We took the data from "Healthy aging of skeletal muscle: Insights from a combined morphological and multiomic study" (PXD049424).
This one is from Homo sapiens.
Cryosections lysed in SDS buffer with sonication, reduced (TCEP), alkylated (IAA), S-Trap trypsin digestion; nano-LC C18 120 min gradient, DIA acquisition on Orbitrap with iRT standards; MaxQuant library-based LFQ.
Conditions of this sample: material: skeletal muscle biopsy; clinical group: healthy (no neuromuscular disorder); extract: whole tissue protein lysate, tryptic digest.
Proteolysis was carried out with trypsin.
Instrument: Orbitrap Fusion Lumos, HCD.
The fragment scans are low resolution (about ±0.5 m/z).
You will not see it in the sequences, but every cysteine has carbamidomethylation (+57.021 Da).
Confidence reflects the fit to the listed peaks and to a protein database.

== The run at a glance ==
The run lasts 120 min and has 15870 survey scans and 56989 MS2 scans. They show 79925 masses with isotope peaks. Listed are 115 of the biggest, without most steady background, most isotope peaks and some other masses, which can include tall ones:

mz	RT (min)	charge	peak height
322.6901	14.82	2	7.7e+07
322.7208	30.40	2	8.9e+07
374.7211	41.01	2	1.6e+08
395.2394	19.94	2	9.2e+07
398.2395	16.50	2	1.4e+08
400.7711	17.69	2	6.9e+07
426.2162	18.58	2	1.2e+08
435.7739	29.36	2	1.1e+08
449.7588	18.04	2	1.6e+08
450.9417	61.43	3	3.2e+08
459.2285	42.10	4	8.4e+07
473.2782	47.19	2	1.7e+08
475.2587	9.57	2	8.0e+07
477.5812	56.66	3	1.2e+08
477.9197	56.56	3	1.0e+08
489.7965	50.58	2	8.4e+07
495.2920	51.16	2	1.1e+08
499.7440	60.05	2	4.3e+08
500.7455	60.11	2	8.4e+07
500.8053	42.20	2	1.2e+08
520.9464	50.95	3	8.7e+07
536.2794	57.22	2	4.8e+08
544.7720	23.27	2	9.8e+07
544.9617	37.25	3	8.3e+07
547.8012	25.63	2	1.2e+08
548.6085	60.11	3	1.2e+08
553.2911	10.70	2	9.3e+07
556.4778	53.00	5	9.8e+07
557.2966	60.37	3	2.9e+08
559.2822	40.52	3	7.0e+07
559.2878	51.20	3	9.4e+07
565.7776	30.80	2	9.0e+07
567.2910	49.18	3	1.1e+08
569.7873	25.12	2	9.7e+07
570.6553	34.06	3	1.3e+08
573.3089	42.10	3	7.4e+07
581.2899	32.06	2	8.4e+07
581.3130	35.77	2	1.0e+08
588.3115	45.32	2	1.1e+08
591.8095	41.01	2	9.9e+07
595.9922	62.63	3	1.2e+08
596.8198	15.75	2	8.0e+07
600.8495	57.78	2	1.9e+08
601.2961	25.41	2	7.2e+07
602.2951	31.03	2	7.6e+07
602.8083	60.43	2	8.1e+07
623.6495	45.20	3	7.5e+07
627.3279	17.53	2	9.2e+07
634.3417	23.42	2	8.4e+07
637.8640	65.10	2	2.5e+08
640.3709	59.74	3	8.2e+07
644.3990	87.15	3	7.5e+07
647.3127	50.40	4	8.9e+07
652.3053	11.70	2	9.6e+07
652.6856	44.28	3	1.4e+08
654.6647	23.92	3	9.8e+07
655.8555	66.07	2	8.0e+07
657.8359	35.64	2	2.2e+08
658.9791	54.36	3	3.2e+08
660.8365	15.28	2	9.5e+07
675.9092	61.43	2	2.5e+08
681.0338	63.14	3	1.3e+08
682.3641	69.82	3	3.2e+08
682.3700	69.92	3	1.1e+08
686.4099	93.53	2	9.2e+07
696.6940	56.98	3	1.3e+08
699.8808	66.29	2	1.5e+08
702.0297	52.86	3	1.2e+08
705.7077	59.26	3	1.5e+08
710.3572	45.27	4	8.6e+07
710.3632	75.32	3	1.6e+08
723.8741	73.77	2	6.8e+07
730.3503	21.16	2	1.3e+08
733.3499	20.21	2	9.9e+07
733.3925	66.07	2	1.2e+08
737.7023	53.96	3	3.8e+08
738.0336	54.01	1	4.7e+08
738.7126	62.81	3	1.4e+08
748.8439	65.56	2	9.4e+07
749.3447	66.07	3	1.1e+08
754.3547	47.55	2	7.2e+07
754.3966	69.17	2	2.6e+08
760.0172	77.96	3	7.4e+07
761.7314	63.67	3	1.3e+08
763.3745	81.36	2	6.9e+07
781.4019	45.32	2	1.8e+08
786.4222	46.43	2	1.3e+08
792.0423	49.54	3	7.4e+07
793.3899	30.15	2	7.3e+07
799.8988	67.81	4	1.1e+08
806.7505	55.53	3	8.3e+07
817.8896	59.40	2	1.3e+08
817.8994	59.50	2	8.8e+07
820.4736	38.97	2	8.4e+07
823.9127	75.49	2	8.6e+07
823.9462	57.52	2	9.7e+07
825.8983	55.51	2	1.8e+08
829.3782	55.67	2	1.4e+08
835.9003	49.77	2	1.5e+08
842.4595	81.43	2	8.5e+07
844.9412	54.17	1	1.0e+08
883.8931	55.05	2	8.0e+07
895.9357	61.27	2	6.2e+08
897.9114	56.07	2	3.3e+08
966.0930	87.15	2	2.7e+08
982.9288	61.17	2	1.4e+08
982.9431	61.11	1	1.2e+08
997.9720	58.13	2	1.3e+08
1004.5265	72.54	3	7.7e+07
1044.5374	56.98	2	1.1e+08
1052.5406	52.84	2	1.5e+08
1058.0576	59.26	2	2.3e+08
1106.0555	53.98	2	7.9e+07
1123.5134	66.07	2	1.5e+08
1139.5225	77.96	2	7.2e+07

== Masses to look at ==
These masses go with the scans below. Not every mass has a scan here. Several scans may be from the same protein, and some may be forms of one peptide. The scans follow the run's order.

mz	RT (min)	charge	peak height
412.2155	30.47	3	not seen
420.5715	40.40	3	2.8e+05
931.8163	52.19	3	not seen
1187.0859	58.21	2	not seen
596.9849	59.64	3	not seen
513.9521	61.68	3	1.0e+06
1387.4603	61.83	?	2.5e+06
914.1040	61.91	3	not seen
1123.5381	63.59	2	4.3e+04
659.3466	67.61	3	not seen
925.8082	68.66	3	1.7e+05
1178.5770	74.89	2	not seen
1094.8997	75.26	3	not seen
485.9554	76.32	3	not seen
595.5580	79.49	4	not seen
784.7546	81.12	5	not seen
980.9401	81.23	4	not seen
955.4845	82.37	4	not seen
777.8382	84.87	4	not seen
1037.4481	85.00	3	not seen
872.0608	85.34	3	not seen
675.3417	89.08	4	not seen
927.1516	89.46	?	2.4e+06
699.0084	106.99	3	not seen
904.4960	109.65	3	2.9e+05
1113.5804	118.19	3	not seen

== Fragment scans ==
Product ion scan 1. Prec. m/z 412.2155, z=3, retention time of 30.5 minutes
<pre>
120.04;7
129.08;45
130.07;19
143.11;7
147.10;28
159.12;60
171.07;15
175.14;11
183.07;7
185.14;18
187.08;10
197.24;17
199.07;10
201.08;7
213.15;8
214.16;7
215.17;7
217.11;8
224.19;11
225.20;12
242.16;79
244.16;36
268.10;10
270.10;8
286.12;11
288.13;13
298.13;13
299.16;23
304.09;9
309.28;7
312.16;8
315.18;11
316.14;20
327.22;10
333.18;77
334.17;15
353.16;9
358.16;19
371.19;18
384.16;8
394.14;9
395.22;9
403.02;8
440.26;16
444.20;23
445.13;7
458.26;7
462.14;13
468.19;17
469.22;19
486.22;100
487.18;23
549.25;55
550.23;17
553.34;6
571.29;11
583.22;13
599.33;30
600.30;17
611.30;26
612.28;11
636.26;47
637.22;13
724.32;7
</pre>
Best hit: KLEDLSSEWK 99%
Source protein: Dystrophin (DMD, P11532)
Fragment annotation: {"486.22": "b4", "242.16": "b2", "333.18": "y2", "159.12": "immonium W", "549.25": "y4", "636.26": "y5", "129.08": "y1-H2O", "599.33": "b5", "147.10": "y1", "487.18": "b4 iso1", "444.20": "y3-H2O", "316.14": "y2-NH3", "469.22": "b4-NH3", "371.19": "b3", "550.23": "y4 iso1", "468.19": "b4-H2O", "462.14": "y3", "637.22": "y5 iso1", "224.19": "b2-H2O", "315.18": "y2-H2O", "353.16": "b3-H2O", "445.13": "y3-H2O iso1", "458.26": "a4"}

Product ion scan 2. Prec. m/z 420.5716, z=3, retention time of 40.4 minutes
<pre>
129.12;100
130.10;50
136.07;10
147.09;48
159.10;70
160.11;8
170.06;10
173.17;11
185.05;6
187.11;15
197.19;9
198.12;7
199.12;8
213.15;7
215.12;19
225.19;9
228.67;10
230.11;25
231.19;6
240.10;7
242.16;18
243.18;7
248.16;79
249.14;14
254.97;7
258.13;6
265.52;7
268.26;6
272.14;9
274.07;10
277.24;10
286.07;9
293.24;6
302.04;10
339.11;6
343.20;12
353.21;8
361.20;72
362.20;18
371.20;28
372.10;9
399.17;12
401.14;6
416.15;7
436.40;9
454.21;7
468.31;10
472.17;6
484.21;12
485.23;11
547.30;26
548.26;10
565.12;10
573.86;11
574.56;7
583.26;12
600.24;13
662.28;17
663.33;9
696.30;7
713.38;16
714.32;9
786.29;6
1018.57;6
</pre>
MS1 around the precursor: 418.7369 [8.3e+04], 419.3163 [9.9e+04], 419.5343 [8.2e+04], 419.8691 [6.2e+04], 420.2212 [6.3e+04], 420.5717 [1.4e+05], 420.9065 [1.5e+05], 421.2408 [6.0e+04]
Best hit: LKELNDWLTK 99%
Source protein: Dystrophin (DMD, P11532)
Fragment annotation: {"129.12": "y1-H2O", "248.16": "y2", "361.20": "y3", "159.10": "immonium W", "147.09": "y1", "371.20": "b3", "547.30": "y4", "230.11": "y2-H2O", "242.16": "b2", "362.20": "y3 iso1", "662.28": "y5", "713.38": "b6", "484.21": "b4", "343.20": "a3 or y3-H2O", "573.86": "y9 2+", "548.26": "y4 iso1", "225.19": "b2-NH3", "372.10": "b3 iso1", "663.33": "y5 iso1", "436.40": "y7-H2O 2+", "714.32": "b6 iso1", "353.21": "b3-H2O", "696.30": "b6-NH3", "1018.57": "y8"}

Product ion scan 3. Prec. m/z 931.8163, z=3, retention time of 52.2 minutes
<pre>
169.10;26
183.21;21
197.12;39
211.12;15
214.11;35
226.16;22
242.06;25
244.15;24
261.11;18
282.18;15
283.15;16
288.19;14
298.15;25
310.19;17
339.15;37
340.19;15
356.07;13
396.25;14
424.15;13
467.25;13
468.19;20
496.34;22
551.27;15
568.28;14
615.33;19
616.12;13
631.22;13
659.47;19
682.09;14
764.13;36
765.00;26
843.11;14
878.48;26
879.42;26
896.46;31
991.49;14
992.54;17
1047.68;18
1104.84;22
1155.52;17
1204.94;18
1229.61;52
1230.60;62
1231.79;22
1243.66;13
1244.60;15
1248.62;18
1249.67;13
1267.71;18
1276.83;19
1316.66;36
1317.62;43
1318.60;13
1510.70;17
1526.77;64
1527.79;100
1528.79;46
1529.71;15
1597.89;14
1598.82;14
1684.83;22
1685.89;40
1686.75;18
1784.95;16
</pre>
Best hit: QLNETGGPVLVSAPISPEEQDKLENK as its M+1 isotope 40% / QLNETGGPVLVSAPISPEEQ[Deamidated]DKLENK 35% / another sequence or form 25%
Source protein: Dystrophin (DMD, P11532), if the peptide is right
Fragment annotation, assuming the first: {"1526.77": "y13", "1229.61": "y10", "339.15": "b3-NH3", "764.13": "y13 2+", "1316.66": "y11", "214.11": "a2", "896.46": "b9", "879.42": "b9-NH3", "878.48": "b9-H2O", "242.06": "b2", "244.15": "y2-NH3", "1684.83": "y15", "468.19": "b4-NH3", "615.33": "a6 or y10 2+", "261.11": "y2", "1248.62": "b13-H2O", "992.54": "b10-NH3", "1598.82": "y14 iso1", "843.11": "y15 2+", "568.28": "b5-H2O", "1597.89": "y14", "991.49": "b10-H2O", "1249.67": "b13-H2O iso1", "467.25": "b4-H2O", "356.07": "b3"}

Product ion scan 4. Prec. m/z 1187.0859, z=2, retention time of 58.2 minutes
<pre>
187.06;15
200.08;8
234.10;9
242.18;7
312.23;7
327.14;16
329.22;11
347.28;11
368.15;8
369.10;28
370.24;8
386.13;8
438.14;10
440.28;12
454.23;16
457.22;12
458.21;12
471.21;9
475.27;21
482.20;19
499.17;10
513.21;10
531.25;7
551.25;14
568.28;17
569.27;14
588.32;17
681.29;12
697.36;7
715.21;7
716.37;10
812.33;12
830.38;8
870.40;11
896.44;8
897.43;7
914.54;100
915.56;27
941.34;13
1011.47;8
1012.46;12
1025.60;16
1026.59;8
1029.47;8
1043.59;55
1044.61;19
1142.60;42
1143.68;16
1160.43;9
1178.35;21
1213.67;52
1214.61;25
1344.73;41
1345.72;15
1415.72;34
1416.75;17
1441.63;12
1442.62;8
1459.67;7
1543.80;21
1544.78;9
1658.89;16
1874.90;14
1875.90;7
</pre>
Best hit: QAEGLSEDGAAMAVEPTQIQLSK 99%
Source protein: Dystrophin (DMD, P11532)
Fragment annotation: {"914.54": "y8", "1043.59": "y9", "1213.67": "y11", "1142.60": "y10", "1344.73": "y12", "1415.72": "y13", "369.10": "b4-NH3", "915.56": "y8 iso1", "1214.61": "y11 iso1", "475.27": "y4", "1178.35": "precursor-H2O 2+", "1543.80": "y15", "1044.61": "y9 iso1", "482.20": "b5-NH3", "588.32": "y5", "568.28": "b6-H2O", "1416.75": "y13 iso1", "1658.89": "y16", "1025.60": "y9-H2O", "1143.68": "y10 iso1", "1345.72": "y12 iso1", "1874.90": "y18", "941.34": "b10-NH3", "812.33": "b8-H2O", "457.22": "y4-H2O", "1441.63": "b15-H2O", "1012.46": "b11-NH3", "347.28": "y3", "870.40": "b9-NH3", "329.22": "b3 or y3-H2O", "499.17": "b5", "716.37": "y6", "234.10": "y2", "1160.43": "b12", "1544.78": "y15 iso1", "471.21": "a5", "896.44": "y8-H2O", "368.15": "b4-H2O", "1029.47": "b11", "830.38": "b8", "1011.47": "b11-H2O", "386.13": "b4", "200.08": "b2", "370.24": "b4-NH3 iso1", "697.36": "b7-H2O", "1875.90": "y18 iso1", "715.21": "b7", "312.23": "b3-NH3", "1459.67": "b15"}

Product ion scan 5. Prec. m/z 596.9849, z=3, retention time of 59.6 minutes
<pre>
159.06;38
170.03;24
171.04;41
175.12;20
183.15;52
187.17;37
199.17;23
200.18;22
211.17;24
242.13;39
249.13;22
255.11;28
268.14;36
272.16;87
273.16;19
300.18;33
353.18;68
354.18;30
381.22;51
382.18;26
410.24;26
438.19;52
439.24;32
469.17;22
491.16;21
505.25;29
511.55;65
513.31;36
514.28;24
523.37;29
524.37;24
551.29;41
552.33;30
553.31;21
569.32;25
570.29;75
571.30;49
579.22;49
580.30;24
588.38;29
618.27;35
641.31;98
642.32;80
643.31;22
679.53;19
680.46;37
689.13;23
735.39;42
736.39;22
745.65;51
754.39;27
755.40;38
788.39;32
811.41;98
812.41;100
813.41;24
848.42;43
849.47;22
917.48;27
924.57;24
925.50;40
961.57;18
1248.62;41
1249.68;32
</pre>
Best hit: WIIQADTLLDESEKK 99%
Source protein: Dystrophin (DMD, P11532)
Fragment annotation: {"272.16": "a2", "745.65": "y13 2+", "848.42": "y7", "735.39": "y6", "1248.62": "y11", "159.06": "immonium W", "300.18": "b2", "1249.68": "y11 iso1", "689.13": "y12 2+", "736.39": "y6 iso1", "849.47": "y7 iso1", "491.16": "y4", "961.57": "y8"}

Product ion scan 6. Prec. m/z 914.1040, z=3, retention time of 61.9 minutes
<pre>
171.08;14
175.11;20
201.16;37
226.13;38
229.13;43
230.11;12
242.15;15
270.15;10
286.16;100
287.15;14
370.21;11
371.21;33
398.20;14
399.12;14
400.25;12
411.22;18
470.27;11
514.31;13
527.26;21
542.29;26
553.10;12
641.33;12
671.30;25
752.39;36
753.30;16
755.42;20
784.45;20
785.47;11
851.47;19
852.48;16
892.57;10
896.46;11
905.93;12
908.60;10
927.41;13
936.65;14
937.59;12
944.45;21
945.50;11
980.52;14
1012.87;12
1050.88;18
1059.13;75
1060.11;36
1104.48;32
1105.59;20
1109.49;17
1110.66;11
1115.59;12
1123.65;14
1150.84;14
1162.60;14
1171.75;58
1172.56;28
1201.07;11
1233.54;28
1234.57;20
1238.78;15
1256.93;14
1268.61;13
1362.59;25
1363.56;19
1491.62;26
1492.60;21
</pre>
Best hit: DLGIPKPFGPQVEEECCLEMHVR 99%
Source protein: Protein-arginine deiminase type-2 (PADI2, Q9Y2J8)
Fragment annotation: {"286.16": "b3", "1059.13": "y17 2+", "1171.75": "y19 2+", "229.13": "b2", "201.16": "a2", "371.21": "a4", "1104.48": "y8", "1233.54": "y9", "542.29": "y4", "1491.62": "y11", "671.30": "y5", "1362.59": "y10", "1492.60": "y11 iso1", "944.45": "y7", "1234.57": "y9 iso1", "1105.59": "y8 iso1", "784.45": "y6", "175.11": "y1", "1363.56": "y10 iso1", "411.22": "y3", "1256.93": "y21 2+", "1162.60": "y19-H2O 2+", "927.41": "y7-NH3", "785.47": "y6 iso1", "945.50": "y7 iso1", "908.60": "y14 2+"}

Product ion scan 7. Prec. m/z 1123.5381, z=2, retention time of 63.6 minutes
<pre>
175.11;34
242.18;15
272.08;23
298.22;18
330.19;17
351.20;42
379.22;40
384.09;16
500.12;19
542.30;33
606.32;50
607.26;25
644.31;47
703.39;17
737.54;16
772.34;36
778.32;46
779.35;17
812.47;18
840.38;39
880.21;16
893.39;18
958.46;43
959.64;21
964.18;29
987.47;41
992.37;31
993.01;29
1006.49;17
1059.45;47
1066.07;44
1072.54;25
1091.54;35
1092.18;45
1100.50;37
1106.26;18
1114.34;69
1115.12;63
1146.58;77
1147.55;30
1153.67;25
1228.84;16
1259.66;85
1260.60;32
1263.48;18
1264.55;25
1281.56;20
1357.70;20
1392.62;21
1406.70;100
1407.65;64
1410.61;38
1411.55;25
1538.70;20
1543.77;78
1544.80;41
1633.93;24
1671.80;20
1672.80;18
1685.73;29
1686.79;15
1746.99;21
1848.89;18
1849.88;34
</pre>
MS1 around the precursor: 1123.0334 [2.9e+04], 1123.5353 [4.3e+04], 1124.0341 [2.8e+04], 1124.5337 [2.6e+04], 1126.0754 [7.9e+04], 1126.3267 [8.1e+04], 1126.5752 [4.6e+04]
Best hit: DFGPASQHFLSTSVQGPWER 99%
Source protein: Dystrophin (DMD, P11532)
Fragment annotation: {"1406.70": "y12", "1259.66": "y11", "1543.77": "y13", "1146.58": "y10", "1114.34": "precursor-H2O 2+", "1407.65": "y12 iso1", "1059.45": "y9", "644.31": "y5", "1066.07": "y19 2+", "958.46": "y8", "1544.80": "y13 iso1", "987.47": "b9", "840.38": "b8", "1100.50": "b10", "772.34": "y6", "175.11": "y1", "1260.60": "y11 iso1", "992.37": "y18 2+", "1147.55": "y10 iso1", "964.18": "y17 2+", "1072.54": "a10", "959.64": "y8 iso1", "1357.70": "b13-H2O", "1671.80": "y14", "812.47": "a8", "1672.80": "y14 iso1", "703.39": "b7", "880.21": "y15 2+"}

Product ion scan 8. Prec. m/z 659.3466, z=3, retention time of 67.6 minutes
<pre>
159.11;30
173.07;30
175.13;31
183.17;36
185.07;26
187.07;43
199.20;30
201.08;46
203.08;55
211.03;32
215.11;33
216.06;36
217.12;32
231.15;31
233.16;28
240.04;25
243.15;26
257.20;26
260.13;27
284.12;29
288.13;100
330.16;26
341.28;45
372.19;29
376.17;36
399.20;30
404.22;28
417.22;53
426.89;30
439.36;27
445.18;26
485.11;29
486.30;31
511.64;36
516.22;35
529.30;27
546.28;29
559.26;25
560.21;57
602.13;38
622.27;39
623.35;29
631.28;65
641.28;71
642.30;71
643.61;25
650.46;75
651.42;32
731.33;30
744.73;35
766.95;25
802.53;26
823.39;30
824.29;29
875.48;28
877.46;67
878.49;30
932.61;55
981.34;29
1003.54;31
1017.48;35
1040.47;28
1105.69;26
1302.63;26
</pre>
Best hit: VMVGDLEDINEMIIKQK as its M+1 isotope 75% / another sequence or form 25%
Source protein: Dystrophin (DMD, P11532), if the peptide is right
Fragment annotation: {"203.08": "a2", "516.22": "y4", "1003.54": "y8", "231.15": "b2", "823.39": "y14 2+", "445.18": "y7 2+", "257.20": "y2-H2O", "330.16": "b3", "559.26": "y9 2+"}

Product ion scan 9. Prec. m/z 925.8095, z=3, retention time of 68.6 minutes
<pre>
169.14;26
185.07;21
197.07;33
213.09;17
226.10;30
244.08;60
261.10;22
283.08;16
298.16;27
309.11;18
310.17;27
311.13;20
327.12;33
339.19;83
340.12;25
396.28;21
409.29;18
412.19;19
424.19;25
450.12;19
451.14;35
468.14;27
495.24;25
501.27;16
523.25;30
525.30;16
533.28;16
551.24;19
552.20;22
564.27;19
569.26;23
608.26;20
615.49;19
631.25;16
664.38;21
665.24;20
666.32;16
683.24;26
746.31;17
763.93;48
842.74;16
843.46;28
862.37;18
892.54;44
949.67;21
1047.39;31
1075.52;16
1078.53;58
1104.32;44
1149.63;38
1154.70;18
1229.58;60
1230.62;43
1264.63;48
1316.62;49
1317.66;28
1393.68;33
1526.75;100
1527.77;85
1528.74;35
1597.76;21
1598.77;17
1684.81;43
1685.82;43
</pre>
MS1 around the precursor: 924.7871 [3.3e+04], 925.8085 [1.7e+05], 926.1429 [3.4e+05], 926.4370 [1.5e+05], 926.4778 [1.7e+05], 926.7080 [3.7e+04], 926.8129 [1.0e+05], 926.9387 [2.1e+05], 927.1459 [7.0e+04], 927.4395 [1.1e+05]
Best hit: [Gln->pyro-Glu]-QLNETGGPVLVSAPISPEEQDKLENK 99%
Source protein: Dystrophin (DMD, P11532)
Fragment annotation: {"1526.75": "y13", "1527.77": "y13 iso1", "339.19": "b3", "1229.58": "y10", "244.08": "y2-NH3", "1316.62": "y11", "763.93": "y13 2+", "1104.32": "y21 2+", "892.54": "y16 2+", "1685.82": "y15 iso1", "1684.81": "y15", "1230.62": "y10 iso1", "451.14": "b4-NH3", "197.07": "a2", "1047.39": "y19 2+", "1317.66": "y11 iso1", "468.14": "b4", "683.24": "b7", "569.26": "b5", "552.20": "b5-NH3", "261.10": "y2", "1597.76": "y14", "608.26": "b6-H2O", "450.12": "b4-H2O", "615.49": "y10 2+", "551.24": "b5-H2O", "1154.70": "y22 2+", "862.37": "b9-NH3", "746.31": "y6", "1598.77": "y14 iso1", "533.28": "y14 3+", "842.74": "y15 2+", "1075.52": "y20 2+", "631.25": "y5"}

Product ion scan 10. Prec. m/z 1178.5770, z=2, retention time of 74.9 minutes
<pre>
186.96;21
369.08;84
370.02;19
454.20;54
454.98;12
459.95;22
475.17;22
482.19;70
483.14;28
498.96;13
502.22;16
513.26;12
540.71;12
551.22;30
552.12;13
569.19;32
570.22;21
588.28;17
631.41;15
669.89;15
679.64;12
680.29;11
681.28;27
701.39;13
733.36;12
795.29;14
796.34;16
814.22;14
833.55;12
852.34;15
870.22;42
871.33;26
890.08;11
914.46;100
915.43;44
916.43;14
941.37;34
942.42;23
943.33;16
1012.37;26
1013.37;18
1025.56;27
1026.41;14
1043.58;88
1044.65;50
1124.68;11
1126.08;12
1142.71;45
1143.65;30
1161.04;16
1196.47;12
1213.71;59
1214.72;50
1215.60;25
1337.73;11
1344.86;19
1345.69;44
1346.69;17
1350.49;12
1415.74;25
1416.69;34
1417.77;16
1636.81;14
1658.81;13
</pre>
Against scan 4, this peptide measures about 17.02 Da lighter. The peaks in common include scan 4's y4, y5, y8, y9, y10, y11, y13 and y16. Moved by the same mass: that scan's b4 to 369.08, b5 to 482.19, b11 to 1012.37.
Best hit: [Gln->pyro-Glu]-QAEGLSEDGAAMAVEPTQIQLSK 99%
Source protein: Dystrophin (DMD, P11532)
Fragment annotation: {"914.46": "y8", "1043.58": "y9", "369.08": "b4", "482.19": "b5", "1213.71": "y11", "454.20": "a5", "1214.72": "y11 iso1", "1044.65": "y9 iso1", "1142.71": "y10", "915.43": "y8 iso1", "870.22": "b9", "941.37": "b10", "569.19": "b6", "1143.65": "y10 iso1", "551.22": "b6-H2O", "483.14": "b5 iso1", "1025.56": "y9-H2O", "681.28": "b7-NH3", "871.33": "b9 iso1", "1012.37": "b11", "1415.74": "y13", "942.42": "b10 iso1", "475.17": "y4", "370.02": "b4 iso1", "1013.37": "b11 iso1", "588.28": "y5", "796.34": "b8-NH3", "852.34": "b9-H2O", "1026.41": "y9-H2O iso1", "795.29": "b8-H2O", "1658.81": "y16", "1196.47": "b13-H2O", "1124.68": "y10-H2O", "680.29": "b7-H2O"}

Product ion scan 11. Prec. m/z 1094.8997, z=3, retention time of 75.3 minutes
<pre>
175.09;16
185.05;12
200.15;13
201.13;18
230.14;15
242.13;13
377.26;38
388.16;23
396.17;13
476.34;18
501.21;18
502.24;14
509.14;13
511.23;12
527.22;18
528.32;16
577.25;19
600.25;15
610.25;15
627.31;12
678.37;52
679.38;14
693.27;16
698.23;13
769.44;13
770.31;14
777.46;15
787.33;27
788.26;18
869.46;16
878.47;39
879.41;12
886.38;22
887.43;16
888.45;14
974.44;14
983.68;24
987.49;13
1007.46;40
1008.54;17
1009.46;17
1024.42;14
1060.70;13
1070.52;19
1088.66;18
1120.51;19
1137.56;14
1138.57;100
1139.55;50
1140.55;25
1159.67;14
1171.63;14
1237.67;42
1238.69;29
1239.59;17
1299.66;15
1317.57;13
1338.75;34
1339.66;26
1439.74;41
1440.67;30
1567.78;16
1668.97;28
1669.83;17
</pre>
Best hit: STAQISQAVTTTQPSLTQTTVMETVTTVTTR 99%
Source protein: Dystrophin (DMD, P11532)
Fragment annotation: {"1138.57": "y10", "678.37": "y6", "1139.55": "y10 iso1", "1237.67": "y11", "1439.74": "y13", "1007.46": "y9", "878.47": "y8", "377.26": "y3", "1338.75": "y12", "1440.67": "y13 iso1", "1238.69": "y11 iso1", "1668.97": "y15", "787.33": "b8", "1339.66": "y12 iso1", "983.68": "y18 2+", "388.16": "b4", "886.38": "b9", "1070.52": "b11-H2O", "1120.51": "y10-H2O", "577.25": "y5", "501.21": "b5", "476.34": "y4", "788.26": "b8 iso1", "1088.66": "b11", "1008.54": "y9 iso1", "1669.83": "y15 iso1", "1567.78": "y14", "175.09": "y1", "887.43": "b9 iso1", "869.46": "b9-NH3", "1299.66": "b13-H2O", "777.46": "y7", "679.38": "y6 iso1", "1171.63": "b12-H2O", "770.31": "b8-NH3", "987.49": "b10", "242.13": "b3-H2O", "1317.57": "b13", "769.44": "b8-H2O", "879.41": "y8 iso1"}

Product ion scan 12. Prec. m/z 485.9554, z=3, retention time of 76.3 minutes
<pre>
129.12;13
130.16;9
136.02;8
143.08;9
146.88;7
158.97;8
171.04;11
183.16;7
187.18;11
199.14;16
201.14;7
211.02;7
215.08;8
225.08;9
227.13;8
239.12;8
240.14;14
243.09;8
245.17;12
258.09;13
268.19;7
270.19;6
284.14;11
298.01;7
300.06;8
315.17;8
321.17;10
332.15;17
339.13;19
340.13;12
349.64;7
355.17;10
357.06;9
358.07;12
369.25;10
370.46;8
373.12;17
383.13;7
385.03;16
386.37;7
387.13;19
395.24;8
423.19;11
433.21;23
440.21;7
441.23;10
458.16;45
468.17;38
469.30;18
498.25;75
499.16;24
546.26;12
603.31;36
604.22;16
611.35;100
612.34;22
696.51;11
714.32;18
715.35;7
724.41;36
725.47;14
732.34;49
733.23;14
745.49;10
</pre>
Best hit: RLLDLLEGLTGQK 99%
Source protein: Dystrophin (DMD, P11532)
Fragment annotation: {"611.35": "b5", "498.25": "b4", "732.34": "y7", "724.41": "b6", "603.31": "y6", "499.16": "b4 iso1", "433.21": "y4", "612.34": "b5 iso1", "332.15": "y3", "604.22": "y6 iso1", "733.23": "y7 iso1", "725.47": "b6 iso1", "258.09": "y2-NH3", "546.26": "y5", "423.19": "y8 2+", "355.17": "a3", "315.17": "y3-NH3", "383.13": "b3", "270.19": "b2"}

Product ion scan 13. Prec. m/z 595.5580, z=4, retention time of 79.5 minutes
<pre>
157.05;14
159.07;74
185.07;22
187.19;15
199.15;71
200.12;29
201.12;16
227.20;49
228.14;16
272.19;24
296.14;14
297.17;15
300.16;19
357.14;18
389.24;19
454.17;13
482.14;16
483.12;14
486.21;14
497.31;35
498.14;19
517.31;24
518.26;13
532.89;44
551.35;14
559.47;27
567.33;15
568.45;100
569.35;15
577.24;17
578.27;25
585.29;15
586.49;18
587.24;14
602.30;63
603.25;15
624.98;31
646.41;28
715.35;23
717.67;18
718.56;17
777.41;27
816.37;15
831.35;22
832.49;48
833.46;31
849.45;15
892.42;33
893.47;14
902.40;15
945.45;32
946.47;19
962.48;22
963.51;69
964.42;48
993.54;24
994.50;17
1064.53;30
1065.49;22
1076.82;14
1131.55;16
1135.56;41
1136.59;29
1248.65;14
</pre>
Best hit: KEMNVLTEWLAATDMELTKR 99%
Source protein: Dystrophin (DMD, P11532)
Fragment annotation: {"568.45": "y10 2+", "159.07": "immonium W", "602.30": "b5", "532.89": "y9 2+", "1135.56": "y10", "497.31": "y8 2+", "892.42": "y7", "945.45": "b8", "624.98": "y11 2+", "1064.53": "y9", "1136.59": "y10 iso1", "646.41": "y5", "559.47": "y10-H2O 2+", "777.41": "y6", "993.54": "y8", "517.31": "y4", "715.35": "b6", "1065.49": "y9 iso1", "389.24": "b3 or y6 2+", "946.47": "b8 iso1", "994.50": "y8 iso1", "1131.55": "b9", "816.37": "b7", "585.29": "b5-NH3", "603.25": "b5 iso1", "1248.65": "y11", "486.21": "b4-NH3", "157.05": "y1-H2O", "893.47": "y7 iso1"}

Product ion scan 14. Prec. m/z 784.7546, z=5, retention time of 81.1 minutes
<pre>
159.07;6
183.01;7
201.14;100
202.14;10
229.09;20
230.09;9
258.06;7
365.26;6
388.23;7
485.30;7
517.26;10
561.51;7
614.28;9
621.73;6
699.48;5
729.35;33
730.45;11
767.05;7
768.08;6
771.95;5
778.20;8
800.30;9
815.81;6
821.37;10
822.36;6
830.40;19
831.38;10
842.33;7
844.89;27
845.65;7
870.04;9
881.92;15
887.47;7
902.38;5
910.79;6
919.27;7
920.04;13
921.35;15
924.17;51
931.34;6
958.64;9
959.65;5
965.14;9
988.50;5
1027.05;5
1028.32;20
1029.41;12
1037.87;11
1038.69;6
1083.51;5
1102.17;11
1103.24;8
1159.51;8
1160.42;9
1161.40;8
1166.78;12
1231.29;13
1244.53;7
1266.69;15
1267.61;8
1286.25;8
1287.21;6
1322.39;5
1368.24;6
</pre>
Best hit: DLSEMHEWMTQAEEEYLERDFEYKTPDELQK 99%
Source protein: Dystrophin (DMD, P11532)
Fragment annotation: {"201.14": "a2", "924.17": "b15 2+", "729.35": "y6", "844.89": "y20 3+", "1028.32": "b8", "229.09": "b2", "830.40": "y7", "921.35": "y22 3+", "1266.69": "y20 2+", "1231.29": "y19 2+ or y29 3+", "1029.41": "b8 iso1", "1166.78": "y18 2+", "1037.87": "y16 2+", "1102.17": "y17 2+", "821.37": "y19 3+", "517.26": "y4", "831.38": "y7 iso1", "614.28": "y5-H2O", "958.64": "y8", "965.14": "y23 3+", "778.20": "y18 3+", "1159.51": "b9", "842.33": "b7", "561.51": "y9 2+", "258.06": "y2-NH3", "388.23": "y3", "365.26": "y6 2+", "159.07": "immonium W", "959.65": "y8 iso1", "699.48": "y11 2+"}

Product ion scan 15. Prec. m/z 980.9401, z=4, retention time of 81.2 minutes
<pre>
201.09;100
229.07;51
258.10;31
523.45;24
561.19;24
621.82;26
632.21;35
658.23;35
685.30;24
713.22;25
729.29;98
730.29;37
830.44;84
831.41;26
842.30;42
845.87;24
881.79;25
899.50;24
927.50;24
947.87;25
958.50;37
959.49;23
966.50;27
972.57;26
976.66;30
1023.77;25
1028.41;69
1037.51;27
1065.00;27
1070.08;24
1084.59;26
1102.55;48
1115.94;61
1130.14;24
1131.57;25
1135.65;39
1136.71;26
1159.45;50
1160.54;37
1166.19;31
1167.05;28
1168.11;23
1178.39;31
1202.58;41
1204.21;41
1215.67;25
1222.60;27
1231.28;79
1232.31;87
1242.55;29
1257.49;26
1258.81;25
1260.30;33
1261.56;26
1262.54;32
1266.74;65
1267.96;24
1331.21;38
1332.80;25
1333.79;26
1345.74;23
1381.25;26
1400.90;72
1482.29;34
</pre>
Best hit: DLSEMHEWMTQAEEEYLERDFEYKTPDELQK as its M+1 isotope 85% / another sequence or form 15%
Source protein: Dystrophin (DMD, P11532)
Fragment annotation: {"201.09": "a2", "729.29": "y6", "830.44": "y7", "1231.28": "y19 2+", "1028.41": "b8", "1266.74": "y20 2+", "229.07": "b2", "1159.45": "b9", "842.30": "b7", "958.50": "y8", "1160.54": "b9 iso1", "730.29": "y6 iso1", "632.21": "y5", "1178.39": "b28 3+", "1242.55": "b10-H2O", "1037.51": "y16 2+", "831.41": "y7 iso1", "1381.25": "y22 2+", "713.22": "b6", "1258.81": "b30 3+", "561.19": "y9 2+", "899.50": "y14 2+", "685.30": "a6", "1070.08": "y25 3+", "959.49": "y8 iso1"}

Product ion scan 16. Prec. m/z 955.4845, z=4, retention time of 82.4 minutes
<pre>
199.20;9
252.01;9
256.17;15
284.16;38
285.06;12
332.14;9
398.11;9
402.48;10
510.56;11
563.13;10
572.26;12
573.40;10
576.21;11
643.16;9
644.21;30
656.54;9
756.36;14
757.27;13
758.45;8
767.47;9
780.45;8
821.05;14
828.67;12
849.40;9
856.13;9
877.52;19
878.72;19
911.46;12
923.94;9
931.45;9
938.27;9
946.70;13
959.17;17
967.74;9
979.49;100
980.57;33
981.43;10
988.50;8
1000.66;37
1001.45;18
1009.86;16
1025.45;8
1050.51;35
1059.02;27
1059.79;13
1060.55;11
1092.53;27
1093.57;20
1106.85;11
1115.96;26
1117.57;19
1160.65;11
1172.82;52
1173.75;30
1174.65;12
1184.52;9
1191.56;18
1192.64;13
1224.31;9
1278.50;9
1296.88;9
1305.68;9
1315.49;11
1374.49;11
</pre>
Best hit: LGTIRPSSSVMNMHEIYTVLNPGEVLPTAFEASEK as its M+1 isotope 85% / another sequence or form 15%
Source protein: Tubulointerstitial nephritis antigen-like (TINAGL1, Q9GZM7)
Fragment annotation: {"979.49": "y9", "1172.82": "b21 2+", "1000.66": "b18-H2O 2+", "1050.51": "b19-H2O 2+ or b19-NH3 2+", "980.57": "y9 iso1", "1059.02": "b19 2+", "1092.53": "y10", "1115.96": "b20 2+", "1093.57": "y10 iso1", "877.52": "b16 2+", "1191.56": "y11", "959.17": "b17 2+", "1009.86": "b18 2+", "821.05": "b15 2+", "756.36": "b14 2+", "1192.64": "y11 iso1", "1374.49": "b13", "563.13": "y5"}

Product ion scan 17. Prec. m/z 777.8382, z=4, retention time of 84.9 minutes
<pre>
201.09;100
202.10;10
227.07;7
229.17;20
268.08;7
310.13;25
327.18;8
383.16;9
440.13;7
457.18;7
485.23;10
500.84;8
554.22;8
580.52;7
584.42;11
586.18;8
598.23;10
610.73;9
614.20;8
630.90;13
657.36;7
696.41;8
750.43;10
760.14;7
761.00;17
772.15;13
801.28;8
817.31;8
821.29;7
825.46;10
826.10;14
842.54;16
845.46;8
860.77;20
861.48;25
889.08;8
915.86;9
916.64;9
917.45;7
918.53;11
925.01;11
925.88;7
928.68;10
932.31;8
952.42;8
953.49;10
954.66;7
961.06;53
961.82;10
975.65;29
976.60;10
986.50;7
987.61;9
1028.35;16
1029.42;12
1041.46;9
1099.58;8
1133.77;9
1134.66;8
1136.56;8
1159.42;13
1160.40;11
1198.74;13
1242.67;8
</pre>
Compared with scan 14, this peptide measures about 811.41 Da lighter. Recurring here: scan 14's b2, b8 and b9. Shifted by that mass, divided by the ion's charge: that scan's y17 2+ to 696.41 (y10 2+ here), y18 2+ to 761.00 (y11 2+ here), y20 2+ to 860.77 (y13 2+ here).
Best hit: DLSEMHEWMTQAEEEYLERDFEYK 99%
Source protein: Dystrophin (DMD, P11532)
Fragment annotation: {"201.09": "a2", "961.06": "y22 3+", "975.65": "y15 2+", "310.13": "y2", "229.17": "b2", "860.77": "y13 2+", "761.00": "y11 2+", "1028.35": "b8", "1159.42": "b9", "1198.74": "y18 2+", "630.90": "b10 2+", "1029.42": "b8 iso1", "1160.40": "b9 iso1", "925.01": "y14 2+", "825.46": "y12 2+", "1041.46": "y16 2+", "586.18": "y4", "1099.58": "y8", "696.41": "y10 2+", "986.50": "y7"}

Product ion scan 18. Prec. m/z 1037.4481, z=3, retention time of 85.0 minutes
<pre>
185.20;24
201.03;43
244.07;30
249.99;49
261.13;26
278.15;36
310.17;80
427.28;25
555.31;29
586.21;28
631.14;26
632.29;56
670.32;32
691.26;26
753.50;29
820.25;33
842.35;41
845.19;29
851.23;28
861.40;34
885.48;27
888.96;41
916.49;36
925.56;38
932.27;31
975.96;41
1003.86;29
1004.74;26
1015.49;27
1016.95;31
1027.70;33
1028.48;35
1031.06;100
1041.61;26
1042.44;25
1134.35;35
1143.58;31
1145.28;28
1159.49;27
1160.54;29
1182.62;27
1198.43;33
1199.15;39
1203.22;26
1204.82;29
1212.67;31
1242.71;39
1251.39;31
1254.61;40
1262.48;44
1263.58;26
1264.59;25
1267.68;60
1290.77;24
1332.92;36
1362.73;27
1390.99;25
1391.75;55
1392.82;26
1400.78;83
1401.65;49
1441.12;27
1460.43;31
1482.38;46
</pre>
Best hit: DLSEMHEWMTQ[Deamidated]AEEEYLERDFEYK as its M+1 isotope 90%
Source protein: Dystrophin (DMD, P11532)
Fragment annotation: {"1400.78": "b22 2+", "310.17": "y2", "1267.68": "y19 2+", "1391.75": "y10", "1482.38": "b23 2+", "1262.48": "y9 or b20 2+", "201.03": "a2", "975.96": "y15 2+", "842.35": "b7", "1199.15": "y18 2+", "925.56": "y14 2+", "1332.92": "y20 2+", "1134.35": "y17 2+", "1028.48": "b8", "932.27": "y21 3+", "1460.43": "b12", "1204.82": "b19 2+", "586.21": "y4", "1441.12": "y22 2+", "1159.49": "b9", "631.14": "b10 2+", "1392.82": "y10 iso1", "1041.61": "y16 2+", "427.28": "b4-H2O"}

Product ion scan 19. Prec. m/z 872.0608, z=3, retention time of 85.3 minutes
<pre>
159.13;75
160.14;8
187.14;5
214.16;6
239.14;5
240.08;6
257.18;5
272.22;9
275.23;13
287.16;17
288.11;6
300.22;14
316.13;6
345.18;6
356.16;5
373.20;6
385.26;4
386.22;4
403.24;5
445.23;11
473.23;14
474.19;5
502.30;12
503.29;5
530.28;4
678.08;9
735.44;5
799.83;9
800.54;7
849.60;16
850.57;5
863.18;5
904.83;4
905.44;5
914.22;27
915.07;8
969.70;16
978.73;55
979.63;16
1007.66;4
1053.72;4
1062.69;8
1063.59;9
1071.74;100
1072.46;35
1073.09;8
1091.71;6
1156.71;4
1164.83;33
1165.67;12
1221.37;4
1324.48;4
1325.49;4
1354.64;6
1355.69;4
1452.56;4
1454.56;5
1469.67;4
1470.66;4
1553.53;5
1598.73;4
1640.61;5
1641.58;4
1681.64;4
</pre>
Best hit: [Acetyl]-MLWWEEVEDCYEREDVQKK 99%
Source protein: Dystrophin (DMD, P11532)
Fragment annotation: {"1071.74": "y16 2+", "159.13": "immonium W", "978.73": "y15 2+", "1164.83": "y17 2+", "914.22": "y14 2+", "287.16": "b2", "969.70": "y15-H2O 2+", "849.60": "y13 2+", "473.23": "b3", "275.23": "y2", "502.30": "y4", "445.23": "a3", "678.08": "y10 2+", "799.83": "y12 2+", "1062.69": "y16-H2O 2+", "1354.64": "y10", "257.18": "y2-H2O", "735.44": "y11 2+", "503.29": "y4 iso1", "474.19": "b3 iso1", "403.24": "y3", "386.22": "y3-NH3", "1355.69": "y10 iso1", "1221.37": "y18 2+", "1470.66": "y11 iso1", "385.26": "y3-H2O", "1598.73": "y12", "1469.67": "y11"}

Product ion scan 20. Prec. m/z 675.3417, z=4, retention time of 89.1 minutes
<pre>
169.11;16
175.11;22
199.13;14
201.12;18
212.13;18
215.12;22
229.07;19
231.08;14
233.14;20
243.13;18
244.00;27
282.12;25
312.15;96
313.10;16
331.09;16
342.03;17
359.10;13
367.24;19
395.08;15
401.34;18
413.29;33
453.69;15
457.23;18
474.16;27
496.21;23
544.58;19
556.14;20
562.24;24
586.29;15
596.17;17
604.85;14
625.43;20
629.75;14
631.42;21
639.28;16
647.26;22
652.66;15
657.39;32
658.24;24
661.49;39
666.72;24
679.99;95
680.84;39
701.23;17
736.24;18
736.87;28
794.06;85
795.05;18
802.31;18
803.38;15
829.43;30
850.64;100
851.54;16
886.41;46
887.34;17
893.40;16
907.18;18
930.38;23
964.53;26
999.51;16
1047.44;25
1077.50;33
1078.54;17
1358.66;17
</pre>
Best hit: ELGLTEQDIIDLPALFKMDEDHR 99%
Source protein: Protein-arginine deiminase type-2 (PADI2, Q9Y2J8)
Fragment annotation: {"850.64": "y14 2+", "312.15": "y2", "679.99": "y11 2+", "794.06": "y13 2+", "886.41": "b8", "1077.50": "y8", "413.29": "b4", "736.87": "y12 2+", "964.53": "y16 2+", "282.12": "b3-H2O", "930.38": "y7", "496.21": "b5-H2O", "175.11": "y1", "215.12": "a2", "631.42": "y10 2+", "556.14": "y4", "907.18": "y15 2+", "243.13": "b2", "802.31": "y6", "887.34": "b8 iso1", "1358.66": "y11", "1078.54": "y8 iso1", "999.51": "b9", "453.69": "y11 3+"}

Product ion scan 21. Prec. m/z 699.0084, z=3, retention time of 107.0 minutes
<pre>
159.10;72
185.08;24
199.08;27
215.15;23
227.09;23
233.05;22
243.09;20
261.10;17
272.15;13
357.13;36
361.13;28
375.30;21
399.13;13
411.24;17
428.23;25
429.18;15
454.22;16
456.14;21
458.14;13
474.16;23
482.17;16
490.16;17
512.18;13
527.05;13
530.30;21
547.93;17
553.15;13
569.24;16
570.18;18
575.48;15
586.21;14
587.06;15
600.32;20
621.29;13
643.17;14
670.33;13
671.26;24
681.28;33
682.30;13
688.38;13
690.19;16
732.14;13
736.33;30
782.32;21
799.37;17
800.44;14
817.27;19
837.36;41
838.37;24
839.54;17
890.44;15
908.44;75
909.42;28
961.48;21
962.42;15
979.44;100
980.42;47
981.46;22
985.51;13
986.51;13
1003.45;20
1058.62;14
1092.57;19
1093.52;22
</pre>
Best hit: EMNVLTEWLAATDMELTK 99%
Source protein: Dystrophin (DMD, P11532)
Fragment annotation: {"979.44": "y9", "908.44": "y8", "159.10": "immonium W", "980.42": "y9 iso1", "837.36": "y7", "357.13": "b3-H2O", "736.33": "y6", "361.13": "y3", "909.42": "y8 iso1", "671.26": "b6-NH3 or b12-H2O 2+", "838.37": "y7 iso1", "474.16": "b4", "233.05": "a2", "456.14": "b4-H2O", "1003.45": "b8", "243.09": "b2-H2O", "817.27": "b7", "1092.57": "y10", "490.16": "y9 2+ or y4", "261.10": "b2", "799.37": "b7-H2O", "569.24": "b5-H2O", "890.44": "y8-H2O", "621.29": "y5", "688.38": "b6", "670.33": "b6-H2O"}

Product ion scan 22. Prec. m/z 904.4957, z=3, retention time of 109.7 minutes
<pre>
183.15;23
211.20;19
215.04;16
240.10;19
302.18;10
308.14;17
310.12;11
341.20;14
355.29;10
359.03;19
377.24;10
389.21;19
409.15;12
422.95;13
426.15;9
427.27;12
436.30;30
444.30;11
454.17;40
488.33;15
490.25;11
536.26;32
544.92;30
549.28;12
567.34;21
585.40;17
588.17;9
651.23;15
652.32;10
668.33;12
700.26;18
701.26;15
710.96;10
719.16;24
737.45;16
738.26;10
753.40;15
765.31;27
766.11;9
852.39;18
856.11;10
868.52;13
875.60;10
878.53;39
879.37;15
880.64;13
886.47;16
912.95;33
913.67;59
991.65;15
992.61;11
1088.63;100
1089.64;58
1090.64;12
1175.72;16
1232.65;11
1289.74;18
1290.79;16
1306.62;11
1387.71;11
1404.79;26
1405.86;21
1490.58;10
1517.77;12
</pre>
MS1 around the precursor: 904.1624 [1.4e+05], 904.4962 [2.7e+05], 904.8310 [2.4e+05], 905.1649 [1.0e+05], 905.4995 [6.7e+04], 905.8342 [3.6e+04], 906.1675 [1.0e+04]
Best hit: VKLEERGVAENSVVISNGDINLSLR 65% / another sequence or form 35%
Source protein: Coilin (COIL, P38432), if the peptide is right
Fragment annotation: {"1088.63": "y10", "1089.64": "y10 iso1", "912.95": "b17 2+", "544.92": "y10 2+", "211.20": "b2-NH3", "700.26": "y13 2+", "585.40": "y5-NH3", "737.45": "b6-H2O", "488.33": "y4", "651.23": "y12 2+", "341.20": "b3", "444.30": "y8 2+", "1306.62": "y24 2+", "856.11": "b16 2+", "738.26": "b6-H2O iso1"}

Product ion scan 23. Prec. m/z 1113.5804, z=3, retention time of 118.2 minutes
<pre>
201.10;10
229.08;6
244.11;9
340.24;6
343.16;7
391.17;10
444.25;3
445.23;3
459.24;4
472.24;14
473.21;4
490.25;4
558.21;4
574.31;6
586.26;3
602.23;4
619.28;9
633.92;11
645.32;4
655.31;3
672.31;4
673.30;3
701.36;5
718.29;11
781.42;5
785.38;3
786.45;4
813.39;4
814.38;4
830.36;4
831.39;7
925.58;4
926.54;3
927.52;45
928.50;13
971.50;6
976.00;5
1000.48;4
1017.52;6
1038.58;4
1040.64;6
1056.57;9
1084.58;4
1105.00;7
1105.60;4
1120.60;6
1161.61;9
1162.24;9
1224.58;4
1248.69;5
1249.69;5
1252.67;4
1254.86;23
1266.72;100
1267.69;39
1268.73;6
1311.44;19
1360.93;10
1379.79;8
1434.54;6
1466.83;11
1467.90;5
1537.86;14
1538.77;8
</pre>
Best hit: DLNEFVLWLEEADNIASIPLEPGKEQQLK 99%
Source protein: Dystrophin (DMD, P11532)
Fragment annotation: {"1266.72": "y11", "927.52": "y8", "1267.69": "y11 iso1", "1254.86": "y22 2+", "1311.44": "y23 2+", "472.24": "b4", "1537.86": "y14", "928.50": "y8 iso1", "633.92": "y11 2+", "1466.83": "y13", "718.29": "b6", "201.10": "a2", "1360.93": "y24 2+", "1056.57": "y9", "1161.61": "y21 2+", "619.28": "b5", "1538.77": "y14 iso1", "1379.79": "y12", "1105.00": "y20 2+", "831.39": "b7", "343.16": "b3", "229.08": "b2", "971.50": "b17-H2O 2+", "1040.64": "y19 2+", "1017.52": "b8", "1434.54": "y25 2+", "1249.69": "y11-NH3", "976.00": "y18 2+", "1467.90": "y13 iso1", "701.36": "b6-NH3", "1248.69": "y11-H2O", "473.21": "b4 iso1", "1000.48": "b8-NH3", "1038.58": "y9-H2O", "830.36": "y7", "602.23": "b5-NH3", "814.38": "b7-NH3", "645.32": "y5", "444.25": "a4"}

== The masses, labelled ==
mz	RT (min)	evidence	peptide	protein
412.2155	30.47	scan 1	KLEDLSSEWK	DMD
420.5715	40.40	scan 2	LKELNDWLTK	DMD
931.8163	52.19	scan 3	QLNETGGPVLVSAPISPEEQDKLENK as its M+1 isotope (only a guess)	DMD, if the peptide is right
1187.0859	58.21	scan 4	QAEGLSEDGAAMAVEPTQIQLSK	DMD
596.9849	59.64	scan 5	WIIQADTLLDESEKK	DMD
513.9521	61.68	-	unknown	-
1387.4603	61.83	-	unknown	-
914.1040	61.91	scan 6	DLGIPKPFGPQVEEECCLEMHVR	PADI2
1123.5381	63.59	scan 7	DFGPASQHFLSTSVQGPWER	DMD
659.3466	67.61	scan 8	VMVGDLEDINEMIIKQK as its M+1 isotope (uncertain)	DMD, if the peptide is right
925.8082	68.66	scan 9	[Gln->pyro-Glu]-QLNETGGPVLVSAPISPEEQDKLENK	DMD
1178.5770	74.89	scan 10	[Gln->pyro-Glu]-QAEGLSEDGAAMAVEPTQIQLSK	DMD
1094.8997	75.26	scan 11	STAQISQAVTTTQPSLTQTTVMETVTTVTTR	DMD
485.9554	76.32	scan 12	RLLDLLEGLTGQK	DMD
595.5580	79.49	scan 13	KEMNVLTEWLAATDMELTKR	DMD
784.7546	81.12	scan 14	DLSEMHEWMTQAEEEYLERDFEYKTPDELQK	DMD
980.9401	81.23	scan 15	DLSEMHEWMTQAEEEYLERDFEYKTPDELQK as its M+1 isotope	DMD
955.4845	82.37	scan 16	LGTIRPSSSVMNMHEIYTVLNPGEVLPTAFEASEK as its M+1 isotope	TINAGL1
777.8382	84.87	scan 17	DLSEMHEWMTQAEEEYLERDFEYK	DMD
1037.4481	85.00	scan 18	DLSEMHEWMTQ[Deamidated]AEEEYLERDFEYK as its M+1 isotope	DMD
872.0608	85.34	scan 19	[Acetyl]-MLWWEEVEDCYEREDVQKK	DMD
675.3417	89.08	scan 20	ELGLTEQDIIDLPALFKMDEDHR	PADI2
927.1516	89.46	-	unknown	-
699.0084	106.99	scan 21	EMNVLTEWLAATDMELTK	DMD
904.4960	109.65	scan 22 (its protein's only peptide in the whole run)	VKLEERGVAENSVVISNGDINLSLR (uncertain)	COIL, if the peptide is right (rests on one peptide)
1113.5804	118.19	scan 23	DLNEFVLWLEEADNIASIPLEPGKEQQLK	DMD

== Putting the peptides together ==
- Scans 1, 2, 4, 5, 7, 9, 10, 11, 12, 13, 14, 15, 17, 18, 19, 21 and 23: 14 peptides of Dystrophin (DMD, P11532). These scans cover residues 1-19, 49-61, 457-466, 661-691, 1165-1195, 1578-1597, 1694-1708, 1932-1954, 2219-2247, 2269-2294, 2402-2411 and 3044-3063 of its 3685 residues. Scans 3 and 8 may belong here too.
- Scans 6 and 20: 2 peptides of Protein-arginine deiminase type-2 (PADI2, Q9Y2J8). These scans cover residues 558-580 and 597-619 of its 665 residues.